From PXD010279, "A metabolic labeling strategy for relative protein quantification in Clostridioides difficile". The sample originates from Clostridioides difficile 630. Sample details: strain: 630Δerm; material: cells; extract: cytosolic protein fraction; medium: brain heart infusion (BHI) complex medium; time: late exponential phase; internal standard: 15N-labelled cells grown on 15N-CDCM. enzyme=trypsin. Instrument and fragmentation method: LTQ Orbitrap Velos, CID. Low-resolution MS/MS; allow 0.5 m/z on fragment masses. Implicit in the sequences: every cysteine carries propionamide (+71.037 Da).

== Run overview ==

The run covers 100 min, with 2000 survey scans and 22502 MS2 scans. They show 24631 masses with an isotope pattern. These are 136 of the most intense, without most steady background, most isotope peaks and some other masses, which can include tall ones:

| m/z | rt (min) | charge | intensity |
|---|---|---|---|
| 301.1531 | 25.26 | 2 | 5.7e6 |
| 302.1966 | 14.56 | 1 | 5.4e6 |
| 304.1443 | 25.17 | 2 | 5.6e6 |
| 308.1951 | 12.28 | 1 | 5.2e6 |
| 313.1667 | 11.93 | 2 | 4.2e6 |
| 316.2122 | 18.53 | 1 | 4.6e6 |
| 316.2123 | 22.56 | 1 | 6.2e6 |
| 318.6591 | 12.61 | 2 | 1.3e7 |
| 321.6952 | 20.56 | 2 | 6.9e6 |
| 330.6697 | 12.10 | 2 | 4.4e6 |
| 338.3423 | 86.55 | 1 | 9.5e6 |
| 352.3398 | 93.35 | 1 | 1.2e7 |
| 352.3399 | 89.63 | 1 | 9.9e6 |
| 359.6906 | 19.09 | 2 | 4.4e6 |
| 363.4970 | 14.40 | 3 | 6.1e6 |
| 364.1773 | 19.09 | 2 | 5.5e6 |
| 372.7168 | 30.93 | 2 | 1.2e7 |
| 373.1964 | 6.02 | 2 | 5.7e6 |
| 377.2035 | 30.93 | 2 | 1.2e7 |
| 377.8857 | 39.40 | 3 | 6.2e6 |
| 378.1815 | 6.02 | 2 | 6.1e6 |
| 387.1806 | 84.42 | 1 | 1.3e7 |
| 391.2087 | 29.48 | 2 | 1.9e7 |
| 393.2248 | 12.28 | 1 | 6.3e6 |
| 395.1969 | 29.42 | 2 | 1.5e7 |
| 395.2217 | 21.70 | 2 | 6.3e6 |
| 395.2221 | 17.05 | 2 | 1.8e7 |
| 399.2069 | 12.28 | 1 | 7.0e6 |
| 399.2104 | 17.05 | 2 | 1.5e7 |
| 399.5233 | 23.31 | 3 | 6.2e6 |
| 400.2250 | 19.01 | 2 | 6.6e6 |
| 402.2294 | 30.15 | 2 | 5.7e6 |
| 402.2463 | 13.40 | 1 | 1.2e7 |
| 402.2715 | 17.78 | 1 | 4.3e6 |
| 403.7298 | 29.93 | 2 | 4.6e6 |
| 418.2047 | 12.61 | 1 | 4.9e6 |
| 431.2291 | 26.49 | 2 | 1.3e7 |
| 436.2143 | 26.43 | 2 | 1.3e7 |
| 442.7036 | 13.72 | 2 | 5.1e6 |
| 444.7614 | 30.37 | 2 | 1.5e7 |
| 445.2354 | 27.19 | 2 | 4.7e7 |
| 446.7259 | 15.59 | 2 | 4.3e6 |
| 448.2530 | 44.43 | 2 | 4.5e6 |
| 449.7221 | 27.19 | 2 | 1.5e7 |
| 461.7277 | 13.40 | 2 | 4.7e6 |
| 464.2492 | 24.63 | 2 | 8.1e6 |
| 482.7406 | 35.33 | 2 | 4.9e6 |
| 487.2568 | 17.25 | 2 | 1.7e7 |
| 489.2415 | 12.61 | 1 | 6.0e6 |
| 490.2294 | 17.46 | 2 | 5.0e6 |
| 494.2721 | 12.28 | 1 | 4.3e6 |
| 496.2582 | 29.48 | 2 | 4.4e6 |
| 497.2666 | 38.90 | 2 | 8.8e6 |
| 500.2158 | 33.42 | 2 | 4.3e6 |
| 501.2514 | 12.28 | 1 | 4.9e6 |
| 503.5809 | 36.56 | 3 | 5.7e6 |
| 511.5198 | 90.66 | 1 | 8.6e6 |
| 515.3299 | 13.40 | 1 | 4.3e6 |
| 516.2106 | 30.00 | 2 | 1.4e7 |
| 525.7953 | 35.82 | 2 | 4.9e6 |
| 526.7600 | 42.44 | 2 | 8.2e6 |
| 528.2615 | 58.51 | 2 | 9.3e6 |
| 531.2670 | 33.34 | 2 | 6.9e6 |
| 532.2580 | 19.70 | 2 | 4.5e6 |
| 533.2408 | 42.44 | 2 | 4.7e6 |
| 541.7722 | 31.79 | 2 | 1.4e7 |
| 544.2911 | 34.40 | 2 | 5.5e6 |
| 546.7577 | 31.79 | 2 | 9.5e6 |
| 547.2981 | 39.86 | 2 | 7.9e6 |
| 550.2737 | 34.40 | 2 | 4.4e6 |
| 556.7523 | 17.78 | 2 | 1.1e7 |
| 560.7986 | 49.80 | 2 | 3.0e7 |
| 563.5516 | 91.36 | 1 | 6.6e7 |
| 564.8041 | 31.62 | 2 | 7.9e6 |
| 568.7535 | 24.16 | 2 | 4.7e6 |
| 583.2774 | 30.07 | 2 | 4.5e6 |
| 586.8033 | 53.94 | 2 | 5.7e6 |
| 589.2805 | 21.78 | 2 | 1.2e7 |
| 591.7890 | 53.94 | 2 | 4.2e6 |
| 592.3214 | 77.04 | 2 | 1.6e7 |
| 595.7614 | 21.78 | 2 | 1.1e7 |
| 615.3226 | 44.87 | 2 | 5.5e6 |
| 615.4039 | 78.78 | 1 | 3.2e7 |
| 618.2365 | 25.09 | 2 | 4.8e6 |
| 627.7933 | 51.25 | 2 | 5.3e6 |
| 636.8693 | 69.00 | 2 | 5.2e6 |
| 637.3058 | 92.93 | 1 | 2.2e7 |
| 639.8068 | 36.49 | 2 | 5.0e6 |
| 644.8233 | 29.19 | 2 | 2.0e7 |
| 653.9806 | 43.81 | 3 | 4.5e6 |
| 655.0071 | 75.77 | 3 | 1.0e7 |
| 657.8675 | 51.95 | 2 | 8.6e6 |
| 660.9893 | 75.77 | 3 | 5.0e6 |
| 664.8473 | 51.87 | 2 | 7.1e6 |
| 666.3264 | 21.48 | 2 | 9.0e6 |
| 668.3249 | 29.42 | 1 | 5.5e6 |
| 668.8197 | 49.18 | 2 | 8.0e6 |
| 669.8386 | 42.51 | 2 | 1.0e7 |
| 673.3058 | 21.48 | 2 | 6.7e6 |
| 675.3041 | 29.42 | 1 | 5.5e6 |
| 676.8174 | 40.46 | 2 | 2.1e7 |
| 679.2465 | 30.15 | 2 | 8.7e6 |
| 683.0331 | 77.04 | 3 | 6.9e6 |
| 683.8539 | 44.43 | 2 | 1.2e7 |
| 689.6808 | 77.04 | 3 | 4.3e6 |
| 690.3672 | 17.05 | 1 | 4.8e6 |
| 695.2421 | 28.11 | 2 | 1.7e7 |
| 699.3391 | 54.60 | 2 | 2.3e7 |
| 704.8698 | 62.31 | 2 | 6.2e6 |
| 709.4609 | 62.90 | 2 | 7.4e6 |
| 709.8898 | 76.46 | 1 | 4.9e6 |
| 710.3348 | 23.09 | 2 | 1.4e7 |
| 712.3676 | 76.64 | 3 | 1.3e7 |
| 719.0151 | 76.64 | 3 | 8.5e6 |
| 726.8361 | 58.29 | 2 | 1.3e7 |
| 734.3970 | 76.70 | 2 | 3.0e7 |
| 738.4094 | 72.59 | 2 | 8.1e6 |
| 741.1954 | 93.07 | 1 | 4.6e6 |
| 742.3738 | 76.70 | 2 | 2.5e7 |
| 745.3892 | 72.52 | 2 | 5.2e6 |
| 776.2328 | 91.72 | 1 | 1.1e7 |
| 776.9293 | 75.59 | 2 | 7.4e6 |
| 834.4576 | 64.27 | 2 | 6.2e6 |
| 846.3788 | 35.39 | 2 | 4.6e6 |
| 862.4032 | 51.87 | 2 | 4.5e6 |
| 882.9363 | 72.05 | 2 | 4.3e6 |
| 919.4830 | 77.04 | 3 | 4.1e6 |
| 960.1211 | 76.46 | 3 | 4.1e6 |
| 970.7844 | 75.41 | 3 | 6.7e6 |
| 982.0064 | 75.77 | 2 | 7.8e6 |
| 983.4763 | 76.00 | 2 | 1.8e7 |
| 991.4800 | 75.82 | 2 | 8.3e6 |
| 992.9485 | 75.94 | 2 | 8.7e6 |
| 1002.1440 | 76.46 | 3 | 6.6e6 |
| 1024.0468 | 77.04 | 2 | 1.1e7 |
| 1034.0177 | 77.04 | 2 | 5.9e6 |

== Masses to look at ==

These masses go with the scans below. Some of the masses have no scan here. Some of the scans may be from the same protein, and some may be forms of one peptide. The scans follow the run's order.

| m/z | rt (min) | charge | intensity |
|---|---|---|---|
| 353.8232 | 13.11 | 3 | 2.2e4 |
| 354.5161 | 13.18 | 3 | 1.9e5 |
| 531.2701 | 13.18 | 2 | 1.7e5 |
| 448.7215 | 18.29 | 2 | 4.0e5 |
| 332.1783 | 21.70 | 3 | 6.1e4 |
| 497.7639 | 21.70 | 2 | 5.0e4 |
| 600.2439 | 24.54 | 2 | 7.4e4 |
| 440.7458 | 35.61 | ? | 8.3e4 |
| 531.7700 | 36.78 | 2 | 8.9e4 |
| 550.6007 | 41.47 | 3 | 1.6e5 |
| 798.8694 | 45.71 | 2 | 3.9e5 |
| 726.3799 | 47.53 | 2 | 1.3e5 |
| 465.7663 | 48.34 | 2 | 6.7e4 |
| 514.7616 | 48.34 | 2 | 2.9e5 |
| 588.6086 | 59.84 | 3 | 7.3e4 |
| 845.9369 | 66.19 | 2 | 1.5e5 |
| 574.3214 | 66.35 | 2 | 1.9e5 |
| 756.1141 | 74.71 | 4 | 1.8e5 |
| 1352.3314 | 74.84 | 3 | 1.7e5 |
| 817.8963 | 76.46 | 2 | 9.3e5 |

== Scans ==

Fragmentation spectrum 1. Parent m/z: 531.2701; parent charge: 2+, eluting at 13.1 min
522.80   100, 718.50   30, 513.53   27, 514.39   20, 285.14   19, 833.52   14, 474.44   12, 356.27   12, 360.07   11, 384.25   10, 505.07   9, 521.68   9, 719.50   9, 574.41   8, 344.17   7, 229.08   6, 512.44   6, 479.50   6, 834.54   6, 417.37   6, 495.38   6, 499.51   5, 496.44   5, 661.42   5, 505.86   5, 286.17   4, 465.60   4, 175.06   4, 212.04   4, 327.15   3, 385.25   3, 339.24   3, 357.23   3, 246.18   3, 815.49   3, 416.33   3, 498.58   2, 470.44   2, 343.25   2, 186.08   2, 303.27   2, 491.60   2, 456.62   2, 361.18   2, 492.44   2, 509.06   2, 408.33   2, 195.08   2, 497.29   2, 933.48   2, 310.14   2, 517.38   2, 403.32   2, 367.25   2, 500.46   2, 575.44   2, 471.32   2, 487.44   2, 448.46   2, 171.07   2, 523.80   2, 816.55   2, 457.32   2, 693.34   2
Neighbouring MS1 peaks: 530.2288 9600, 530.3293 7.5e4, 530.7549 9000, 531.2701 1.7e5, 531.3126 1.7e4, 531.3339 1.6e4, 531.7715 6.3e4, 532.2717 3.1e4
Fragment matches: 175.06 = y1 +R, 303.27 = y2 +K, 416.33 = y3 +L, 574.41 = y5 +GT, 661.42 = y6 +S, 718.50 = y7 +G, 360.07 = y7²⁺, 833.52 = y8 +D, 417.37 = y8²⁺, 474.44 = y9²⁺ +N, 229.08 = b2 +NN, 344.17 = b3 +D, 815.49 = y8-H2O, 212.04 = b2-NH3, 327.15 = b3-NH3, 384.25 = b4-NH3, 385.25 = b4-NH3 M+1, 575.44 = y5 M+1, 719.50 = y7 M+1, 834.54 = y8 M+1
Peptide: NNDGSGTLKR
Assignment confidence: firm, 99%
Protein: 6-phospho-beta-glucosidase, bglA7 (bglA7, Q184X3)

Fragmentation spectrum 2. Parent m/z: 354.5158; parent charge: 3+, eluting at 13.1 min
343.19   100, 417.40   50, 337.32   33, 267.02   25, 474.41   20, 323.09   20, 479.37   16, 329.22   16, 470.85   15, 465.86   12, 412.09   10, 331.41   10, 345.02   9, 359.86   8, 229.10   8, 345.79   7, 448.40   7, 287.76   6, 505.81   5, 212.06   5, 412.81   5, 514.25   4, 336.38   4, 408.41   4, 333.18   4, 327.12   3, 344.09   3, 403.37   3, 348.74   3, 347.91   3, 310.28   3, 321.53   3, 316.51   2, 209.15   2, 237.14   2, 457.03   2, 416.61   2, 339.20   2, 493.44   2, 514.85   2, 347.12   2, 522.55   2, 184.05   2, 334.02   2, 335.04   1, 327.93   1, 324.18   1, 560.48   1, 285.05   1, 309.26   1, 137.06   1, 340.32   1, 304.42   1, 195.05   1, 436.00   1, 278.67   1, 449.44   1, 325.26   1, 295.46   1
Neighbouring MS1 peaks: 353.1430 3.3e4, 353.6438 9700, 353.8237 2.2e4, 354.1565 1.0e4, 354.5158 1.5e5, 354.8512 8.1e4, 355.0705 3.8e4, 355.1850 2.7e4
The same neutral mass as scan 1, in a different charge state and at about the same time. The peaks in common include scan 1's b2, y7²⁺, y8²⁺ and y9²⁺.
Fragment matches: 287.76 = y5²⁺, 331.41 = y6²⁺ +S, 359.86 = y7²⁺ +G, 417.40 = y8²⁺ +D, 474.41 = y9²⁺ +N, 229.10 = b2 +NN, 212.06 = b2-NH3, 327.12 = b3-NH3
Peptide: NNDGSGTLKR
Assignment confidence: firm, 99%
Protein: 6-phospho-beta-glucosidase, bglA7 (bglA7, Q184X3)

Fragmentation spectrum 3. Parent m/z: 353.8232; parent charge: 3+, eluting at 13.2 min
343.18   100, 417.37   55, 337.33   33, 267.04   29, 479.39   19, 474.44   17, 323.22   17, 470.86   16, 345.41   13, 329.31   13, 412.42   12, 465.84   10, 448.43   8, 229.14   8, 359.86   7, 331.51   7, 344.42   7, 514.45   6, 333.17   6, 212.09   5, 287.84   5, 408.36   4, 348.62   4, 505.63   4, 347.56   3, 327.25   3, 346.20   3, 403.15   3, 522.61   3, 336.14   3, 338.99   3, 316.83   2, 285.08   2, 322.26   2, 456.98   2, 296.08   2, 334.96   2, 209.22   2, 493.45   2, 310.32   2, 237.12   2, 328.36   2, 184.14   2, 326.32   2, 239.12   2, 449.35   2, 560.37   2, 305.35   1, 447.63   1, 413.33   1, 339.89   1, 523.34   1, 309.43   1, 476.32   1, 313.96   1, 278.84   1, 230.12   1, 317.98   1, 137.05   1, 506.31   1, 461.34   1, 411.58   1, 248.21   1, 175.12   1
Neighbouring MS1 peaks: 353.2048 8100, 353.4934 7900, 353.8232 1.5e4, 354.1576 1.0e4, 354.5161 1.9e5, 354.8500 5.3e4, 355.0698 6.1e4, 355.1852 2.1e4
Fragment matches: none made
Peptide: unidentified

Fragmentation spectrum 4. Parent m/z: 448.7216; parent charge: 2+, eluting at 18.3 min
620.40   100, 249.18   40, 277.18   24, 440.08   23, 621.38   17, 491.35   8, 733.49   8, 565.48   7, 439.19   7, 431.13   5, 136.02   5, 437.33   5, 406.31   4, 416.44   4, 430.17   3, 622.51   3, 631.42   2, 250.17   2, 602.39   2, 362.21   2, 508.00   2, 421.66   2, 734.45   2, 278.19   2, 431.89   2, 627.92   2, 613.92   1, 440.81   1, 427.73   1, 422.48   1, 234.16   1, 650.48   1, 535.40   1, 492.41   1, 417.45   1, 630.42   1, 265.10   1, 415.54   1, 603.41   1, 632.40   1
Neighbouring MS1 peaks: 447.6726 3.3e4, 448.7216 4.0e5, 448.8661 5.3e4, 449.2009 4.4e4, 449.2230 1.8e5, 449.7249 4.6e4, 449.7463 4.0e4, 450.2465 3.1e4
Fragment matches: 491.35 = y4, 620.40 = y5 +E, 733.49 = y6 +L, 277.18 = b2 +YL, 406.31 = b3 +E, 602.39 = y5-H2O, 249.18 = a2, 440.08 = precursor-H2O²⁺, 492.41 = y4 M+1, 621.38 = y5 M+1, 734.45 = y6 M+1
Peptide: YLEEQSK
Assignment confidence: firm, 99%
Protein: UPF0371 protein CD630_08980 (CD630_08980, Q18A92)

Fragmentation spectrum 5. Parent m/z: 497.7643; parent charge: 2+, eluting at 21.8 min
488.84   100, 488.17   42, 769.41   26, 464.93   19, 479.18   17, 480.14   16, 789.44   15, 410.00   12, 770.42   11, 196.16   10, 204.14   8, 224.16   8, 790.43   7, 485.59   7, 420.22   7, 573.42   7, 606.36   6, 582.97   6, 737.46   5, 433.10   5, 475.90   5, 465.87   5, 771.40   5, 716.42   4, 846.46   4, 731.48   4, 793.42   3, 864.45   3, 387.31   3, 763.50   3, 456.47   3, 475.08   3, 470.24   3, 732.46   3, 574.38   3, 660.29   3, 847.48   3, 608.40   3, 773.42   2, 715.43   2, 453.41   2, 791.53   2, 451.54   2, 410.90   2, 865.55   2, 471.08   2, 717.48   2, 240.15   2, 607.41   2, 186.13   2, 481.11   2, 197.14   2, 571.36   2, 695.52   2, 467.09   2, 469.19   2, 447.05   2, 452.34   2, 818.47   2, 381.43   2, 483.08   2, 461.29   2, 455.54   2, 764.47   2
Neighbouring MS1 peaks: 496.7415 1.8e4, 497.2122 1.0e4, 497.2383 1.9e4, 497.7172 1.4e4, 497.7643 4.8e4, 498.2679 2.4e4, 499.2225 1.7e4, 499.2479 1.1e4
Fragment matches: 204.14 = y2 +GK, 608.40 = y5 +QYI, 737.46 = y6 +E, 387.31 = b3 +EKE, 660.29 = b5-H2O, 773.42 = b6-H2O, 488.84 = precursor-H2O²⁺
Peptide: EKEQYIGK
Assignment confidence: firm, 98%
Protein: Asparagine--tRNA ligase (asnC, Q185B5)

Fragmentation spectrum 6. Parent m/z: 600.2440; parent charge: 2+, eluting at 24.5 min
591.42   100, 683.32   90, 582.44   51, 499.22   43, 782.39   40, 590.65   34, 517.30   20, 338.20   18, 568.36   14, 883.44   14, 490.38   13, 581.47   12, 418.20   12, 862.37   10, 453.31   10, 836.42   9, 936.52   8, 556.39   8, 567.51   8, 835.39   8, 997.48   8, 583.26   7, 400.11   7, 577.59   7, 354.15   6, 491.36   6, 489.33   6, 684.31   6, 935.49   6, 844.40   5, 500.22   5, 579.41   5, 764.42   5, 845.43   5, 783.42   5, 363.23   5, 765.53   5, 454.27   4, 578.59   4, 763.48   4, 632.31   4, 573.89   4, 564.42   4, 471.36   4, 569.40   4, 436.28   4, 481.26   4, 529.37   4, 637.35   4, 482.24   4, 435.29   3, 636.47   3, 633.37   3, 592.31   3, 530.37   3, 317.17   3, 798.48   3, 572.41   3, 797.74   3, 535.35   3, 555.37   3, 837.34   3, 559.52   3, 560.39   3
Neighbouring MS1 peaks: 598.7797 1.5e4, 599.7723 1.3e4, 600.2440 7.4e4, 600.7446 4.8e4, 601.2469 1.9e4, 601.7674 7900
Fragment matches: 338.20 = y2 +YR, 453.31 = y3 +D, 568.36 = y4 +D, 683.32 = y5 +D, 782.39 = y6 +V, 883.44 = y7 +T, 317.17 = b3 +SDN, 418.20 = b4 +T, 517.30 = b5 +V, 632.31 = b6 +D, 862.37 = b8 +DD, 435.29 = y3-H2O, 436.28 = y3-NH3, 764.42 = y6-H2O, 490.38 = y8-H2O²⁺, 400.11 = b4-H2O, 844.40 = b8-H2O, 489.33 = a5, 499.22 = y8²⁺ or b5-H2O, 591.42 = precursor-H2O²⁺, 569.40 = y4 M+1, 684.31 = y5 M+1, 783.42 = y6 M+1
Peptide: SDNTVDDDYR
Assignment confidence: firm, 99%
Protein: 6-phospho-beta-glucosidase, bglA7 (bglA7, Q184X3)

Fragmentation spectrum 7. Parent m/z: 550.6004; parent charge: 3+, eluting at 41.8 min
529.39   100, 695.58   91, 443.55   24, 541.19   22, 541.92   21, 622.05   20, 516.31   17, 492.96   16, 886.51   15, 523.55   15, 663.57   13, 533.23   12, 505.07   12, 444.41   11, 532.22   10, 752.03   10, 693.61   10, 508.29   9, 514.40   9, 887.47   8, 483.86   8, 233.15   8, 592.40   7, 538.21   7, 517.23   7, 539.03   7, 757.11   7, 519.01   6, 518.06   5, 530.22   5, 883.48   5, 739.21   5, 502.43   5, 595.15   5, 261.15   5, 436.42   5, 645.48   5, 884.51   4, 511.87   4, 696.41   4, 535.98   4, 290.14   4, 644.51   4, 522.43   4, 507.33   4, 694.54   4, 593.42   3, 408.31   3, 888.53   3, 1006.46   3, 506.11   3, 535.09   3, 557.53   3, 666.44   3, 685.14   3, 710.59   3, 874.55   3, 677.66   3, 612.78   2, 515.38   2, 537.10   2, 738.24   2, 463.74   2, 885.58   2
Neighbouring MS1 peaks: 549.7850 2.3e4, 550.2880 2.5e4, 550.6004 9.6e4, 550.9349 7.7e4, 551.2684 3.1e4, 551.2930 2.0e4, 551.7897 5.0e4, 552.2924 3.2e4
Fragment matches: 290.14 = y2 +DR, 516.31 = y4 +PE, 436.42 = y7²⁺ +NLK, 492.96 = y8²⁺ +L, 557.53 = y9²⁺ +E, 622.05 = y10²⁺ +E, 695.58 = y11²⁺ +M(+15.99), 752.03 = y12²⁺ +I, 261.15 = b2 +M(+15.99)I, 408.31 = b3 +M(+15.99), 666.44 = b5 +EE, 1006.46 = b8 +LNL, 483.86 = y8-H2O²⁺, 233.15 = a2, 517.23 = y4 M+1
Peptide: M(+15.99)IM(+15.99)EELNLKPEDR
Assignment confidence: firm, 99%
Protein: UPF0371 protein CD630_08980 (CD630_08980, Q18A92)

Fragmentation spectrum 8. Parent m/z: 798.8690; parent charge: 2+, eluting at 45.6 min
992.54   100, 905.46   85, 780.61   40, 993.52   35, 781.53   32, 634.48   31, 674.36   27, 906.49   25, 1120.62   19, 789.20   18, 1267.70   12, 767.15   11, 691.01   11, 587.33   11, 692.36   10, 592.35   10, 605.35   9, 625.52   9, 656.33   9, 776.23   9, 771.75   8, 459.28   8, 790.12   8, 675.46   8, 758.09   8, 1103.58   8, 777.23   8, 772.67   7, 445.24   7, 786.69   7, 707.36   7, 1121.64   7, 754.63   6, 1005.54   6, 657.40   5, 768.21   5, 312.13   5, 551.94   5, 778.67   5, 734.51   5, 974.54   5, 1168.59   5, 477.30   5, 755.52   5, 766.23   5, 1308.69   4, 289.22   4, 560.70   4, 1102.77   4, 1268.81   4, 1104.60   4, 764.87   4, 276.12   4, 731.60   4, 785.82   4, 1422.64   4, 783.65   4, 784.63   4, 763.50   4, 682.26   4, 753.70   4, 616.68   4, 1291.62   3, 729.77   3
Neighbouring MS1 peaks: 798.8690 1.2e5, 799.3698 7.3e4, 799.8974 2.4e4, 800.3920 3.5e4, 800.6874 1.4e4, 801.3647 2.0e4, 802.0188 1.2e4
Fragment matches: 289.22 = y2 +NR, 445.24 = y4 +GV, 592.35 = y5 +M(+15.99), 707.36 = y6 +D, 905.46 = y8 +PT, 992.54 = y9 +S, 1120.62 = y10 +Q, 1267.70 = y11 +F, 634.48 = y11²⁺, 691.01 = y12²⁺ +I, 734.51 = y13²⁺ +S, 477.30 = b4, 605.35 = b5 +Q, 692.36 = b6 +S, 1005.54 = b9 +PTD, 1308.69 = b12 +M(+15.99)GV, 1422.64 = b13 +N, 974.54 = y9-H2O, 1103.58 = y10-NH3, 625.52 = y11-H2O²⁺, 312.13 = b3-H2O, 459.28 = b4-H2O, 587.33 = b5-H2O, 674.36 = b6-H2O, 1291.62 = b12-NH3, 906.49 = y8 M+1, 993.52 = y9 M+1, 1104.60 = y10-NH3 M+1, 1121.64 = y10 M+1, 1268.81 = y11 M+1
Peptide: ESIFQSPTDM(+15.99)GVNR
Assignment confidence: firm, 99%
Protein: UPF0371 protein CD630_08980 (CD630_08980, Q18A92)

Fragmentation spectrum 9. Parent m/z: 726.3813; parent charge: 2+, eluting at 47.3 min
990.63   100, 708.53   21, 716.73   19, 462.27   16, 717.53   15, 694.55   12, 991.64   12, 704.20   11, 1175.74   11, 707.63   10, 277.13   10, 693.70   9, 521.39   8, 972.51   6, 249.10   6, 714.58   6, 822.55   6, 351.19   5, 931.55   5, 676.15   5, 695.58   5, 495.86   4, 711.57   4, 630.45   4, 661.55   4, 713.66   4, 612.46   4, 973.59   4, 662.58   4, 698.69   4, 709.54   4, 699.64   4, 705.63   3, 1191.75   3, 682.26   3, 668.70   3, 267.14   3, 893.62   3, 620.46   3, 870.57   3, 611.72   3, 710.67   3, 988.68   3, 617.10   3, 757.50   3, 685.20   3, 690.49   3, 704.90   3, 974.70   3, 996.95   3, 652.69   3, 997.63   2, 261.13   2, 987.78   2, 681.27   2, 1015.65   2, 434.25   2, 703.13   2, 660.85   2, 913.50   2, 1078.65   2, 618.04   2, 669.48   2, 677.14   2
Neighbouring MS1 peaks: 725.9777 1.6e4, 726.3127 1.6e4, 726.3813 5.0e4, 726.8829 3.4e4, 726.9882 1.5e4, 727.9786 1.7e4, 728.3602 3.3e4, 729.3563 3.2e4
Fragment matches: 261.13 = y2 +NK, 521.39 = y4 +FI, 620.46 = y5 +V, 822.55 = y7 +TT, 893.62 = y8 +A, 990.63 = y9 +P, 495.86 = y9²⁺, 1175.74 = y11 +GQ, 277.13 = b2 +FE, 462.27 = b4 +GQ, 630.45 = b6 +PA, 931.55 = b9 +TTV, 1078.65 = b10 +F, 1191.75 = b11 +I, 913.50 = b9-H2O, 249.10 = a2, 434.25 = a4, 991.64 = y9 M+1
Peptide: FEGQPATTVFINK
Assignment confidence: firm, 99%
Protein: UPF0371 protein CD630_08980 (CD630_08980, Q18A92)

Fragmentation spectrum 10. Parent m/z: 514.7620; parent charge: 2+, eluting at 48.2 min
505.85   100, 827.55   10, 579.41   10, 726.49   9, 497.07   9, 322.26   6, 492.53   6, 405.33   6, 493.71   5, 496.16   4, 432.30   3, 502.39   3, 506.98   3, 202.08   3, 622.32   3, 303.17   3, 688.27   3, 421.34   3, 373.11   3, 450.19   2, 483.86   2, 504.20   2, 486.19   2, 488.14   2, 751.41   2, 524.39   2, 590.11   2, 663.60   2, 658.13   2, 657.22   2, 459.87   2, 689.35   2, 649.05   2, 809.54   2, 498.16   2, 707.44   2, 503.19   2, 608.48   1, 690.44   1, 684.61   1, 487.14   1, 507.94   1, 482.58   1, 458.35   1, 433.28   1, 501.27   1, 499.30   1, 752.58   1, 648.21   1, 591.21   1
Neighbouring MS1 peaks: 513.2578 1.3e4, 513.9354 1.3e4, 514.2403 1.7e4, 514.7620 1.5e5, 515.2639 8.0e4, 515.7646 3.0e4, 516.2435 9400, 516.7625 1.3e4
Fragment matches: 322.26 = y2 +FR, 421.34 = y3 +V, 579.41 = y5 +SA, 726.49 = y6 +F, 827.55 = y7 +T, 202.08 = b2 +SN, 303.17 = b3 +T, 450.19 = b4 +F, 405.33 = y7-H2O²⁺, 432.30 = b4-H2O, 505.85 = precursor-H2O²⁺
Peptide: SNTFSAVFR
Assignment confidence: firm, 99%
Protein: Asparagine--tRNA ligase (asnC, Q185B5)

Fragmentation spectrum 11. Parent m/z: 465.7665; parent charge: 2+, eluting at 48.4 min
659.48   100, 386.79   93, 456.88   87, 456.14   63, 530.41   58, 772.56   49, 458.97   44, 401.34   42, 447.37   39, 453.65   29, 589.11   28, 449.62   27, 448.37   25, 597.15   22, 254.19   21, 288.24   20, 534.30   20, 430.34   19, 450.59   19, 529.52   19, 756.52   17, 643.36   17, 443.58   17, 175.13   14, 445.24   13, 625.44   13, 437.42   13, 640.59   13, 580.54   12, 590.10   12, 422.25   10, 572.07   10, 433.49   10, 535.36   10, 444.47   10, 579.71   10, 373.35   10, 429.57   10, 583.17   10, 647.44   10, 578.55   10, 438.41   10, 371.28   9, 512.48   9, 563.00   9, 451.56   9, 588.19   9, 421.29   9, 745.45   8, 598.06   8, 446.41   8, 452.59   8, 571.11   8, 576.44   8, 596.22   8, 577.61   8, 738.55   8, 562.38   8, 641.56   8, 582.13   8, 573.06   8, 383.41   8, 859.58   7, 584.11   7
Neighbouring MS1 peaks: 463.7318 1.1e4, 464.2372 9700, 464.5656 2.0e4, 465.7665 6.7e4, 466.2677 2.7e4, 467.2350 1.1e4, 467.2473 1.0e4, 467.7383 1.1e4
Fragment matches: 175.13 = y1 +R, 288.24 = y2 +I, 401.34 = y3 +I, 530.41 = y4 +E, 659.48 = y5 +E, 772.56 = y6 +I, 386.79 = y6²⁺, 859.58 = y7 +S, 430.34 = y7²⁺, 643.36 = b6, 756.52 = b7 +I, 254.19 = b3-H2O, 625.44 = b6-H2O, 738.55 = b7-H2O, 456.88 = precursor-H2O²⁺
Peptide: ASIEEIIR
Assignment confidence: firm, 99%
Protein: UPF0371 protein CD630_08980 (CD630_08980, Q18A92)

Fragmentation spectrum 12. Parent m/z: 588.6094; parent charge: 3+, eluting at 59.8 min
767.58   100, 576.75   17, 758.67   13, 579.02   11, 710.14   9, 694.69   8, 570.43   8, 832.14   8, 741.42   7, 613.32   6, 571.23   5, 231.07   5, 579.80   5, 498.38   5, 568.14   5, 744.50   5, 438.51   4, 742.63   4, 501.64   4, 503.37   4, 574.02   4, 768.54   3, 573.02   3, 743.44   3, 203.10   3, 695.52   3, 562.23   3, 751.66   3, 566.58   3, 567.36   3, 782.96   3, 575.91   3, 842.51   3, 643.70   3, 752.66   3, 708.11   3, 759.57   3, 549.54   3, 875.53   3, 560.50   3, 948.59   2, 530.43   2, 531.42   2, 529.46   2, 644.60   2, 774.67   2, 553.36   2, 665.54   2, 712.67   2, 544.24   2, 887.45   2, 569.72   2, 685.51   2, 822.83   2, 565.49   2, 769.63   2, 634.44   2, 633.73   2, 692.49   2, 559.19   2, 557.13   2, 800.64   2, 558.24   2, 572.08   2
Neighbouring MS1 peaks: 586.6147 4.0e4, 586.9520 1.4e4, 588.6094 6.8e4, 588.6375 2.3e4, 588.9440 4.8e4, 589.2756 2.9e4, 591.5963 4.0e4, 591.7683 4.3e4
Fragment matches: 498.38 = y4, 613.32 = y5 +D, 842.51 = y7 +TQ, 710.14 = y12²⁺, 767.58 = y13²⁺ +D, 231.07 = b2 +TE, 576.75 = b10²⁺, 758.67 = y13-H2O²⁺, 203.10 = a2
Peptide: TEDGKIDYTQDFFGK
Assignment confidence: firm, 99%
Protein: Asparagine--tRNA ligase (asnC, Q185B5)

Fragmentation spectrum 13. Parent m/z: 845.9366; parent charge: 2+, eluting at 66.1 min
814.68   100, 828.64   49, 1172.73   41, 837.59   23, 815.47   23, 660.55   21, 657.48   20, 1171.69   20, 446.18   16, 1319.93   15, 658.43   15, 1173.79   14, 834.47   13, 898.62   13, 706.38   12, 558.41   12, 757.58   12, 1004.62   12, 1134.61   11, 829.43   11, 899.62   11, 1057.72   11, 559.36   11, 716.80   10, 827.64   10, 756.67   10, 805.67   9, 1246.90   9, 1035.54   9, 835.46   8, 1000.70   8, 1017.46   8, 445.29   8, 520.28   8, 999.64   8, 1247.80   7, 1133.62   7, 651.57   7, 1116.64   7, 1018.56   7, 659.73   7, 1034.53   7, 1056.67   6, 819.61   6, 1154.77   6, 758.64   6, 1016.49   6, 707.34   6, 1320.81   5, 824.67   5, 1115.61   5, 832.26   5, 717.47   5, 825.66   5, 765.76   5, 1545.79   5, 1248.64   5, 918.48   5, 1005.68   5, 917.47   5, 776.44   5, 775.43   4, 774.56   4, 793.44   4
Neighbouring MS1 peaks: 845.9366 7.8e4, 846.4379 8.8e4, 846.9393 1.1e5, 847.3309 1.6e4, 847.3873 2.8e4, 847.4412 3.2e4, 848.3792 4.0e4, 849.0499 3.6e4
Fragment matches: 445.29 = y4, 558.41 = y5 +L, 657.48 = y6 +V, 756.67 = y7 +V, 827.64 = y8 +A, 898.62 = y9 +A, 999.64 = y10 +T, 1056.67 = y11 +G, 1171.69 = y12 +N(+0.98), 520.28 = b5, 793.44 = b8 +N(+0.98)GT, 1034.53 = b11 +AAV, 1133.62 = b12 +V, 1154.77 = y12-NH3, 775.43 = b8-H2O, 776.44 = b8-NH3, 917.47 = b10-H2O, 918.48 = b10-NH3, 1016.49 = b11-H2O, 1017.46 = b11-NH3, 1115.61 = b12-H2O, 1116.64 = b12-NH3
Peptide: GSDLM(+15.99)N(+0.98)GTAAVVLNAIK
Assignment confidence: good, 95%
Protein: UPF0371 protein CD630_08980 (CD630_08980, Q18A92)

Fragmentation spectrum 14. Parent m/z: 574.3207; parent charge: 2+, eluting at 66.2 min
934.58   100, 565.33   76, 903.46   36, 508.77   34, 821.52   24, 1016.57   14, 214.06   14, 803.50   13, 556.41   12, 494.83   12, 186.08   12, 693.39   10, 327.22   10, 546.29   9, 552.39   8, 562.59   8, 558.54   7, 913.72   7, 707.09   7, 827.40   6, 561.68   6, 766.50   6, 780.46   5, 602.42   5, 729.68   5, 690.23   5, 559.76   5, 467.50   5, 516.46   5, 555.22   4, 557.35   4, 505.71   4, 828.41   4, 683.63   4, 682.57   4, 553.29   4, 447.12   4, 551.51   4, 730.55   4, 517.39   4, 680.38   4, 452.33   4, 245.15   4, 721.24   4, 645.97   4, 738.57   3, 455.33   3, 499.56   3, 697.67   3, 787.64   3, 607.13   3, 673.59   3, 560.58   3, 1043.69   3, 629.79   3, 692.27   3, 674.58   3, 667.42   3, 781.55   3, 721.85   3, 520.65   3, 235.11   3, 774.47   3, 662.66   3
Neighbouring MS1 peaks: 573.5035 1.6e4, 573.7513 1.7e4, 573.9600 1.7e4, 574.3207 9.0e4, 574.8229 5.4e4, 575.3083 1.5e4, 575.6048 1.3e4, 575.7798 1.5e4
Fragment matches: 245.15 = y2 +IL, 546.29 = y5 +N(+0.98)GE, 693.39 = y6 +F, 821.52 = y7 +K, 934.58 = y8 +I, 214.06 = b2 +NV, 327.22 = b3 +I, 455.33 = b4 +K, 602.42 = b5 +F, 774.47 = b7 +N(+0.98)G, 903.46 = b8 +E, 1016.57 = b9 +I, 508.77 = b9²⁺, 803.50 = y7-H2O, 186.08 = a2, 565.33 = precursor-H2O²⁺
Peptide: NVIKFN(+0.98)GEIL
Assignment confidence: good, 95%
Protein: 6-phospho-beta-glucosidase, bglA7 (bglA7, Q184X3)

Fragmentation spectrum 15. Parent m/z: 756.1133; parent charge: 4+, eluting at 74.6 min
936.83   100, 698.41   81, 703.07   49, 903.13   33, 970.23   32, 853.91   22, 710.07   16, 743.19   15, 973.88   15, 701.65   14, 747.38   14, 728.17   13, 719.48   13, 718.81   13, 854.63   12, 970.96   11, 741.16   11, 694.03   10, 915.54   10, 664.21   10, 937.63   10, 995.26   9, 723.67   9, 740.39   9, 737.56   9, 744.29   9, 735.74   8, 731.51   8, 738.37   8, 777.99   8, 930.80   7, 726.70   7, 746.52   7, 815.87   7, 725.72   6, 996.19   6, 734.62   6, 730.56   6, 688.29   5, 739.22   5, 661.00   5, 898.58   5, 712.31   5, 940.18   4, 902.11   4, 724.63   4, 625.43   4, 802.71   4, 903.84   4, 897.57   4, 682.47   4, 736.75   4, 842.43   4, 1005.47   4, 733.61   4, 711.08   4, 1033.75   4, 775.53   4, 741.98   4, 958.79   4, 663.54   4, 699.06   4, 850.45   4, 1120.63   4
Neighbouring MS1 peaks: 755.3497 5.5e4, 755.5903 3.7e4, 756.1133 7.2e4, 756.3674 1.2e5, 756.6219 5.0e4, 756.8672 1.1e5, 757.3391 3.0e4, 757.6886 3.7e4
Fragment matches: 741.16 = y6, 842.43 = y7 +T, 1005.47 = y8 +Y, 1120.63 = y9 +D, 710.07 = y12²⁺ +GKI, 995.26 = y17²⁺, 701.65 = y18³⁺ +I, 853.91 = y22³⁺, 903.13 = y23³⁺ +M(+15.99), 936.83 = y24³⁺ +T, 970.23 = y25³⁺ +T, 741.98 = y6 M+1
Peptide: ITTM(+15.99)DLNDIPKTEDGKIDYTQDFFGK
Assignment confidence: fair, 80%
Protein: Asparagine--tRNA ligase (asnC, Q185B5), if the peptide is right

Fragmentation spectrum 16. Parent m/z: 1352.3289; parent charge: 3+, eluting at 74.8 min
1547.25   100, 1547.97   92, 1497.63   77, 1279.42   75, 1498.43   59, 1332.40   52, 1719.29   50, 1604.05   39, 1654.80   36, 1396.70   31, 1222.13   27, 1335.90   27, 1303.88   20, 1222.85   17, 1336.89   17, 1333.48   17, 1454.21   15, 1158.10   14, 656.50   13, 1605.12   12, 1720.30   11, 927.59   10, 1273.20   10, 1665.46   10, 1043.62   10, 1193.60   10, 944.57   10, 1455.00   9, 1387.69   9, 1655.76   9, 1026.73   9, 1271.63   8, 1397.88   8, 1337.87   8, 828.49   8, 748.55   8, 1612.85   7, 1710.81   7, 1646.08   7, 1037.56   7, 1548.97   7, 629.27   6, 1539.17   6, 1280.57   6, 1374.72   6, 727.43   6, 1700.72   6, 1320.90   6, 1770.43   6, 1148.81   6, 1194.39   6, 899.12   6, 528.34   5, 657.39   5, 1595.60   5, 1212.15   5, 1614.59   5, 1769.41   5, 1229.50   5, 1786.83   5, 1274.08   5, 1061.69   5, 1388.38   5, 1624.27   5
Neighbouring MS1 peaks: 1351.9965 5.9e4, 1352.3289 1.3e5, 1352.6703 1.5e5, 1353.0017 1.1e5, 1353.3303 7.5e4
Fragment matches: 656.50 = y7, 727.43 = y8 +A, 828.49 = y9 +T, 927.59 = y10 +V, 1026.73 = y11 +V, 1335.90 = y14 +PIV, 1158.10 = y22²⁺, 1193.60 = y23²⁺ +A, 1222.13 = y24²⁺ +G, 1303.88 = y25²⁺ +Y, 1332.40 = y26²⁺ +G, 1396.70 = y27²⁺ +E, 1454.21 = y28²⁺ +D, 1497.63 = y29²⁺ +S, 1547.25 = y30²⁺ +V, 1604.05 = y31²⁺ +I, 1654.80 = y32²⁺ +T, 1719.29 = y33²⁺ +E, 1279.42 = y37³⁺, 748.55 = b7, 1061.69 = b10 +TIV, 1148.81 = b11 +S, 1612.85 = b15, 1614.59 = b30²⁺, 1700.72 = b32²⁺ +TA, 1273.20 = y37-H2O³⁺, 944.57 = b9-H2O, 1043.62 = b10-H2O, 1374.72 = b13-H2O, 657.39 = y7 M+1, 1336.89 = y14 M+1
Peptide: GYPSDVETIVSDEGYGAN(+0.98)EYIETTKPIVVVTAPGPNSGK
Assignment confidence: fair, 80%
Protein: UPF0371 protein CD630_08980 (CD630_08980, Q18A92), if the peptide is right

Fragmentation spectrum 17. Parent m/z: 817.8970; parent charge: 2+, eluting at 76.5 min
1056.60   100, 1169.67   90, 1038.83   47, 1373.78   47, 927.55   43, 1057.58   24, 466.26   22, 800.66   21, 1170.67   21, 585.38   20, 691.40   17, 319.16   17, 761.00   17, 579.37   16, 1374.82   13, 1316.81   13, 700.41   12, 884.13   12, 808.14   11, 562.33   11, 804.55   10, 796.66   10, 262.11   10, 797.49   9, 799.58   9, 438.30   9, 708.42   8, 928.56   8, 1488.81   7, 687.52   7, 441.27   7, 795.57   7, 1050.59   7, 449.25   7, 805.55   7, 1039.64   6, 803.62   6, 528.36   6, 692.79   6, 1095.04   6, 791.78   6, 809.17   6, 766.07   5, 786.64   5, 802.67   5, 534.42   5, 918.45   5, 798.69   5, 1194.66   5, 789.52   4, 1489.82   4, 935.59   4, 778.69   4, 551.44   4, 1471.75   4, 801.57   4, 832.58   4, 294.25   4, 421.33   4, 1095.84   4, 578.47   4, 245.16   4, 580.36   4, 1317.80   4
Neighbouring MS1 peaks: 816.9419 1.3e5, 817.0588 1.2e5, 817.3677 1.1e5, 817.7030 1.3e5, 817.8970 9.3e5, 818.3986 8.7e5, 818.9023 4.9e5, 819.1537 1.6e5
Fragment matches: 294.25 = y2 +FK, 441.27 = y3 +F, 528.36 = y4 +S, 585.38 = y5 +G, 700.41 = y6 +D, 927.55 = y8 +LN, 1056.60 = y9 +E, 1169.67 = y10 +I, 1316.81 = y11 +F, 1373.78 = y12 +G, 687.52 = y12²⁺, 761.00 = y13²⁺ +F, 262.11 = b2 +NF, 319.16 = b3 +G, 466.26 = b4 +F, 579.37 = b5 +I, 708.42 = b6 +E, 935.59 = b8 +LN, 1050.59 = b9 +D, 1194.66 = b11 +GS, 1488.81 = b13 +FF, 245.16 = b2-NH3, 449.25 = b4-NH3, 562.33 = b5-NH3, 691.40 = b6-NH3, 803.62 = b7-H2O, 804.55 = b7-NH3, 918.45 = b8-NH3, 1471.75 = b13-NH3, 438.30 = a4, 551.44 = a5, 580.36 = b5 M+1, 805.55 = b7-NH3 M+1, 928.56 = y8 M+1, 1057.58 = y9 M+1, 1170.67 = y10 M+1, 1317.80 = y11 M+1, 1374.82 = y12 M+1, 1489.82 = b13 M+1
Peptide: NFGFIELNDGSFFK
Assignment confidence: firm, 99%
Protein: Asparagine--tRNA ligase (asnC, Q185B5)

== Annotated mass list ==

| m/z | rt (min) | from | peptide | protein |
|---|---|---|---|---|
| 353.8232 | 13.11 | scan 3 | unknown | - |
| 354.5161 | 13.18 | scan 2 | NNDGSGTLKR | bglA7 |
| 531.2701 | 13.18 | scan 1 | NNDGSGTLKR | bglA7 |
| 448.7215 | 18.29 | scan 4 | YLEEQSK | CD630_08980 |
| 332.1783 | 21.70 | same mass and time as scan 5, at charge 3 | EKEQYIGK | asnC |
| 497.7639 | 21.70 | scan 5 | EKEQYIGK | asnC |
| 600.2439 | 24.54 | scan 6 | SDNTVDDDYR | bglA7 |
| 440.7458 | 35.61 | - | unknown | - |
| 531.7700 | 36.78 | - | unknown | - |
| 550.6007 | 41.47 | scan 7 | M(+15.99)IM(+15.99)EELNLKPEDR | CD630_08980 |
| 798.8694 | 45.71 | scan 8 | ESIFQSPTDM(+15.99)GVNR | CD630_08980 |
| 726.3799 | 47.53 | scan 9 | FEGQPATTVFINK | CD630_08980 |
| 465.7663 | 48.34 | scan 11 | ASIEEIIR | CD630_08980 |
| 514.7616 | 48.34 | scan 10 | SNTFSAVFR | asnC |
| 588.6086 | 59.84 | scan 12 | TEDGKIDYTQDFFGK | asnC |
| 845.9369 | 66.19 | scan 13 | GSDLM(+15.99)N(+0.98)GTAAVVLNAIK | CD630_08980 |
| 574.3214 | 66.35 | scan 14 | NVIKFN(+0.98)GEIL | bglA7 |
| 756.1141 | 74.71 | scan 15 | ITTM(+15.99)DLNDIPKTEDGKIDYTQDFFGK (uncertain) | asnC, if the peptide is right |
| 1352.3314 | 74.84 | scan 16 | GYPSDVETIVSDEGYGAN(+0.98)EYIETTKPIVVVTAPGPNSGK (uncertain) | CD630_08980, if the peptide is right |
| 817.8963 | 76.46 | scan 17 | NFGFIELNDGSFFK | asnC |

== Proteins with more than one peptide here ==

- Scans 1, 2, 6 and 14: 3 peptides of 6-phospho-beta-glucosidase, bglA7 (bglA7, Q184X3). These scans cover residues 386-395, 448-457 and 468-477 of its 477 residues.
- Scans 4, 7, 8, 9, 11 and 13: 6 peptides of UPF0371 protein CD630_08980 (CD630_08980, Q18A92). These scans cover residues 10-16, 115-127, 271-284, 298-305, 329-341 and 381-397 of its 501 residues. Scan 16 may belong here too.
- Scans 5, 10, 12 and 17: 4 peptides of Asparagine--tRNA ligase (asnC, Q185B5). These scans cover residues 14-21, 37-50, 130-138 and 189-203 of its 465 residues. Scan 15 may belong here too.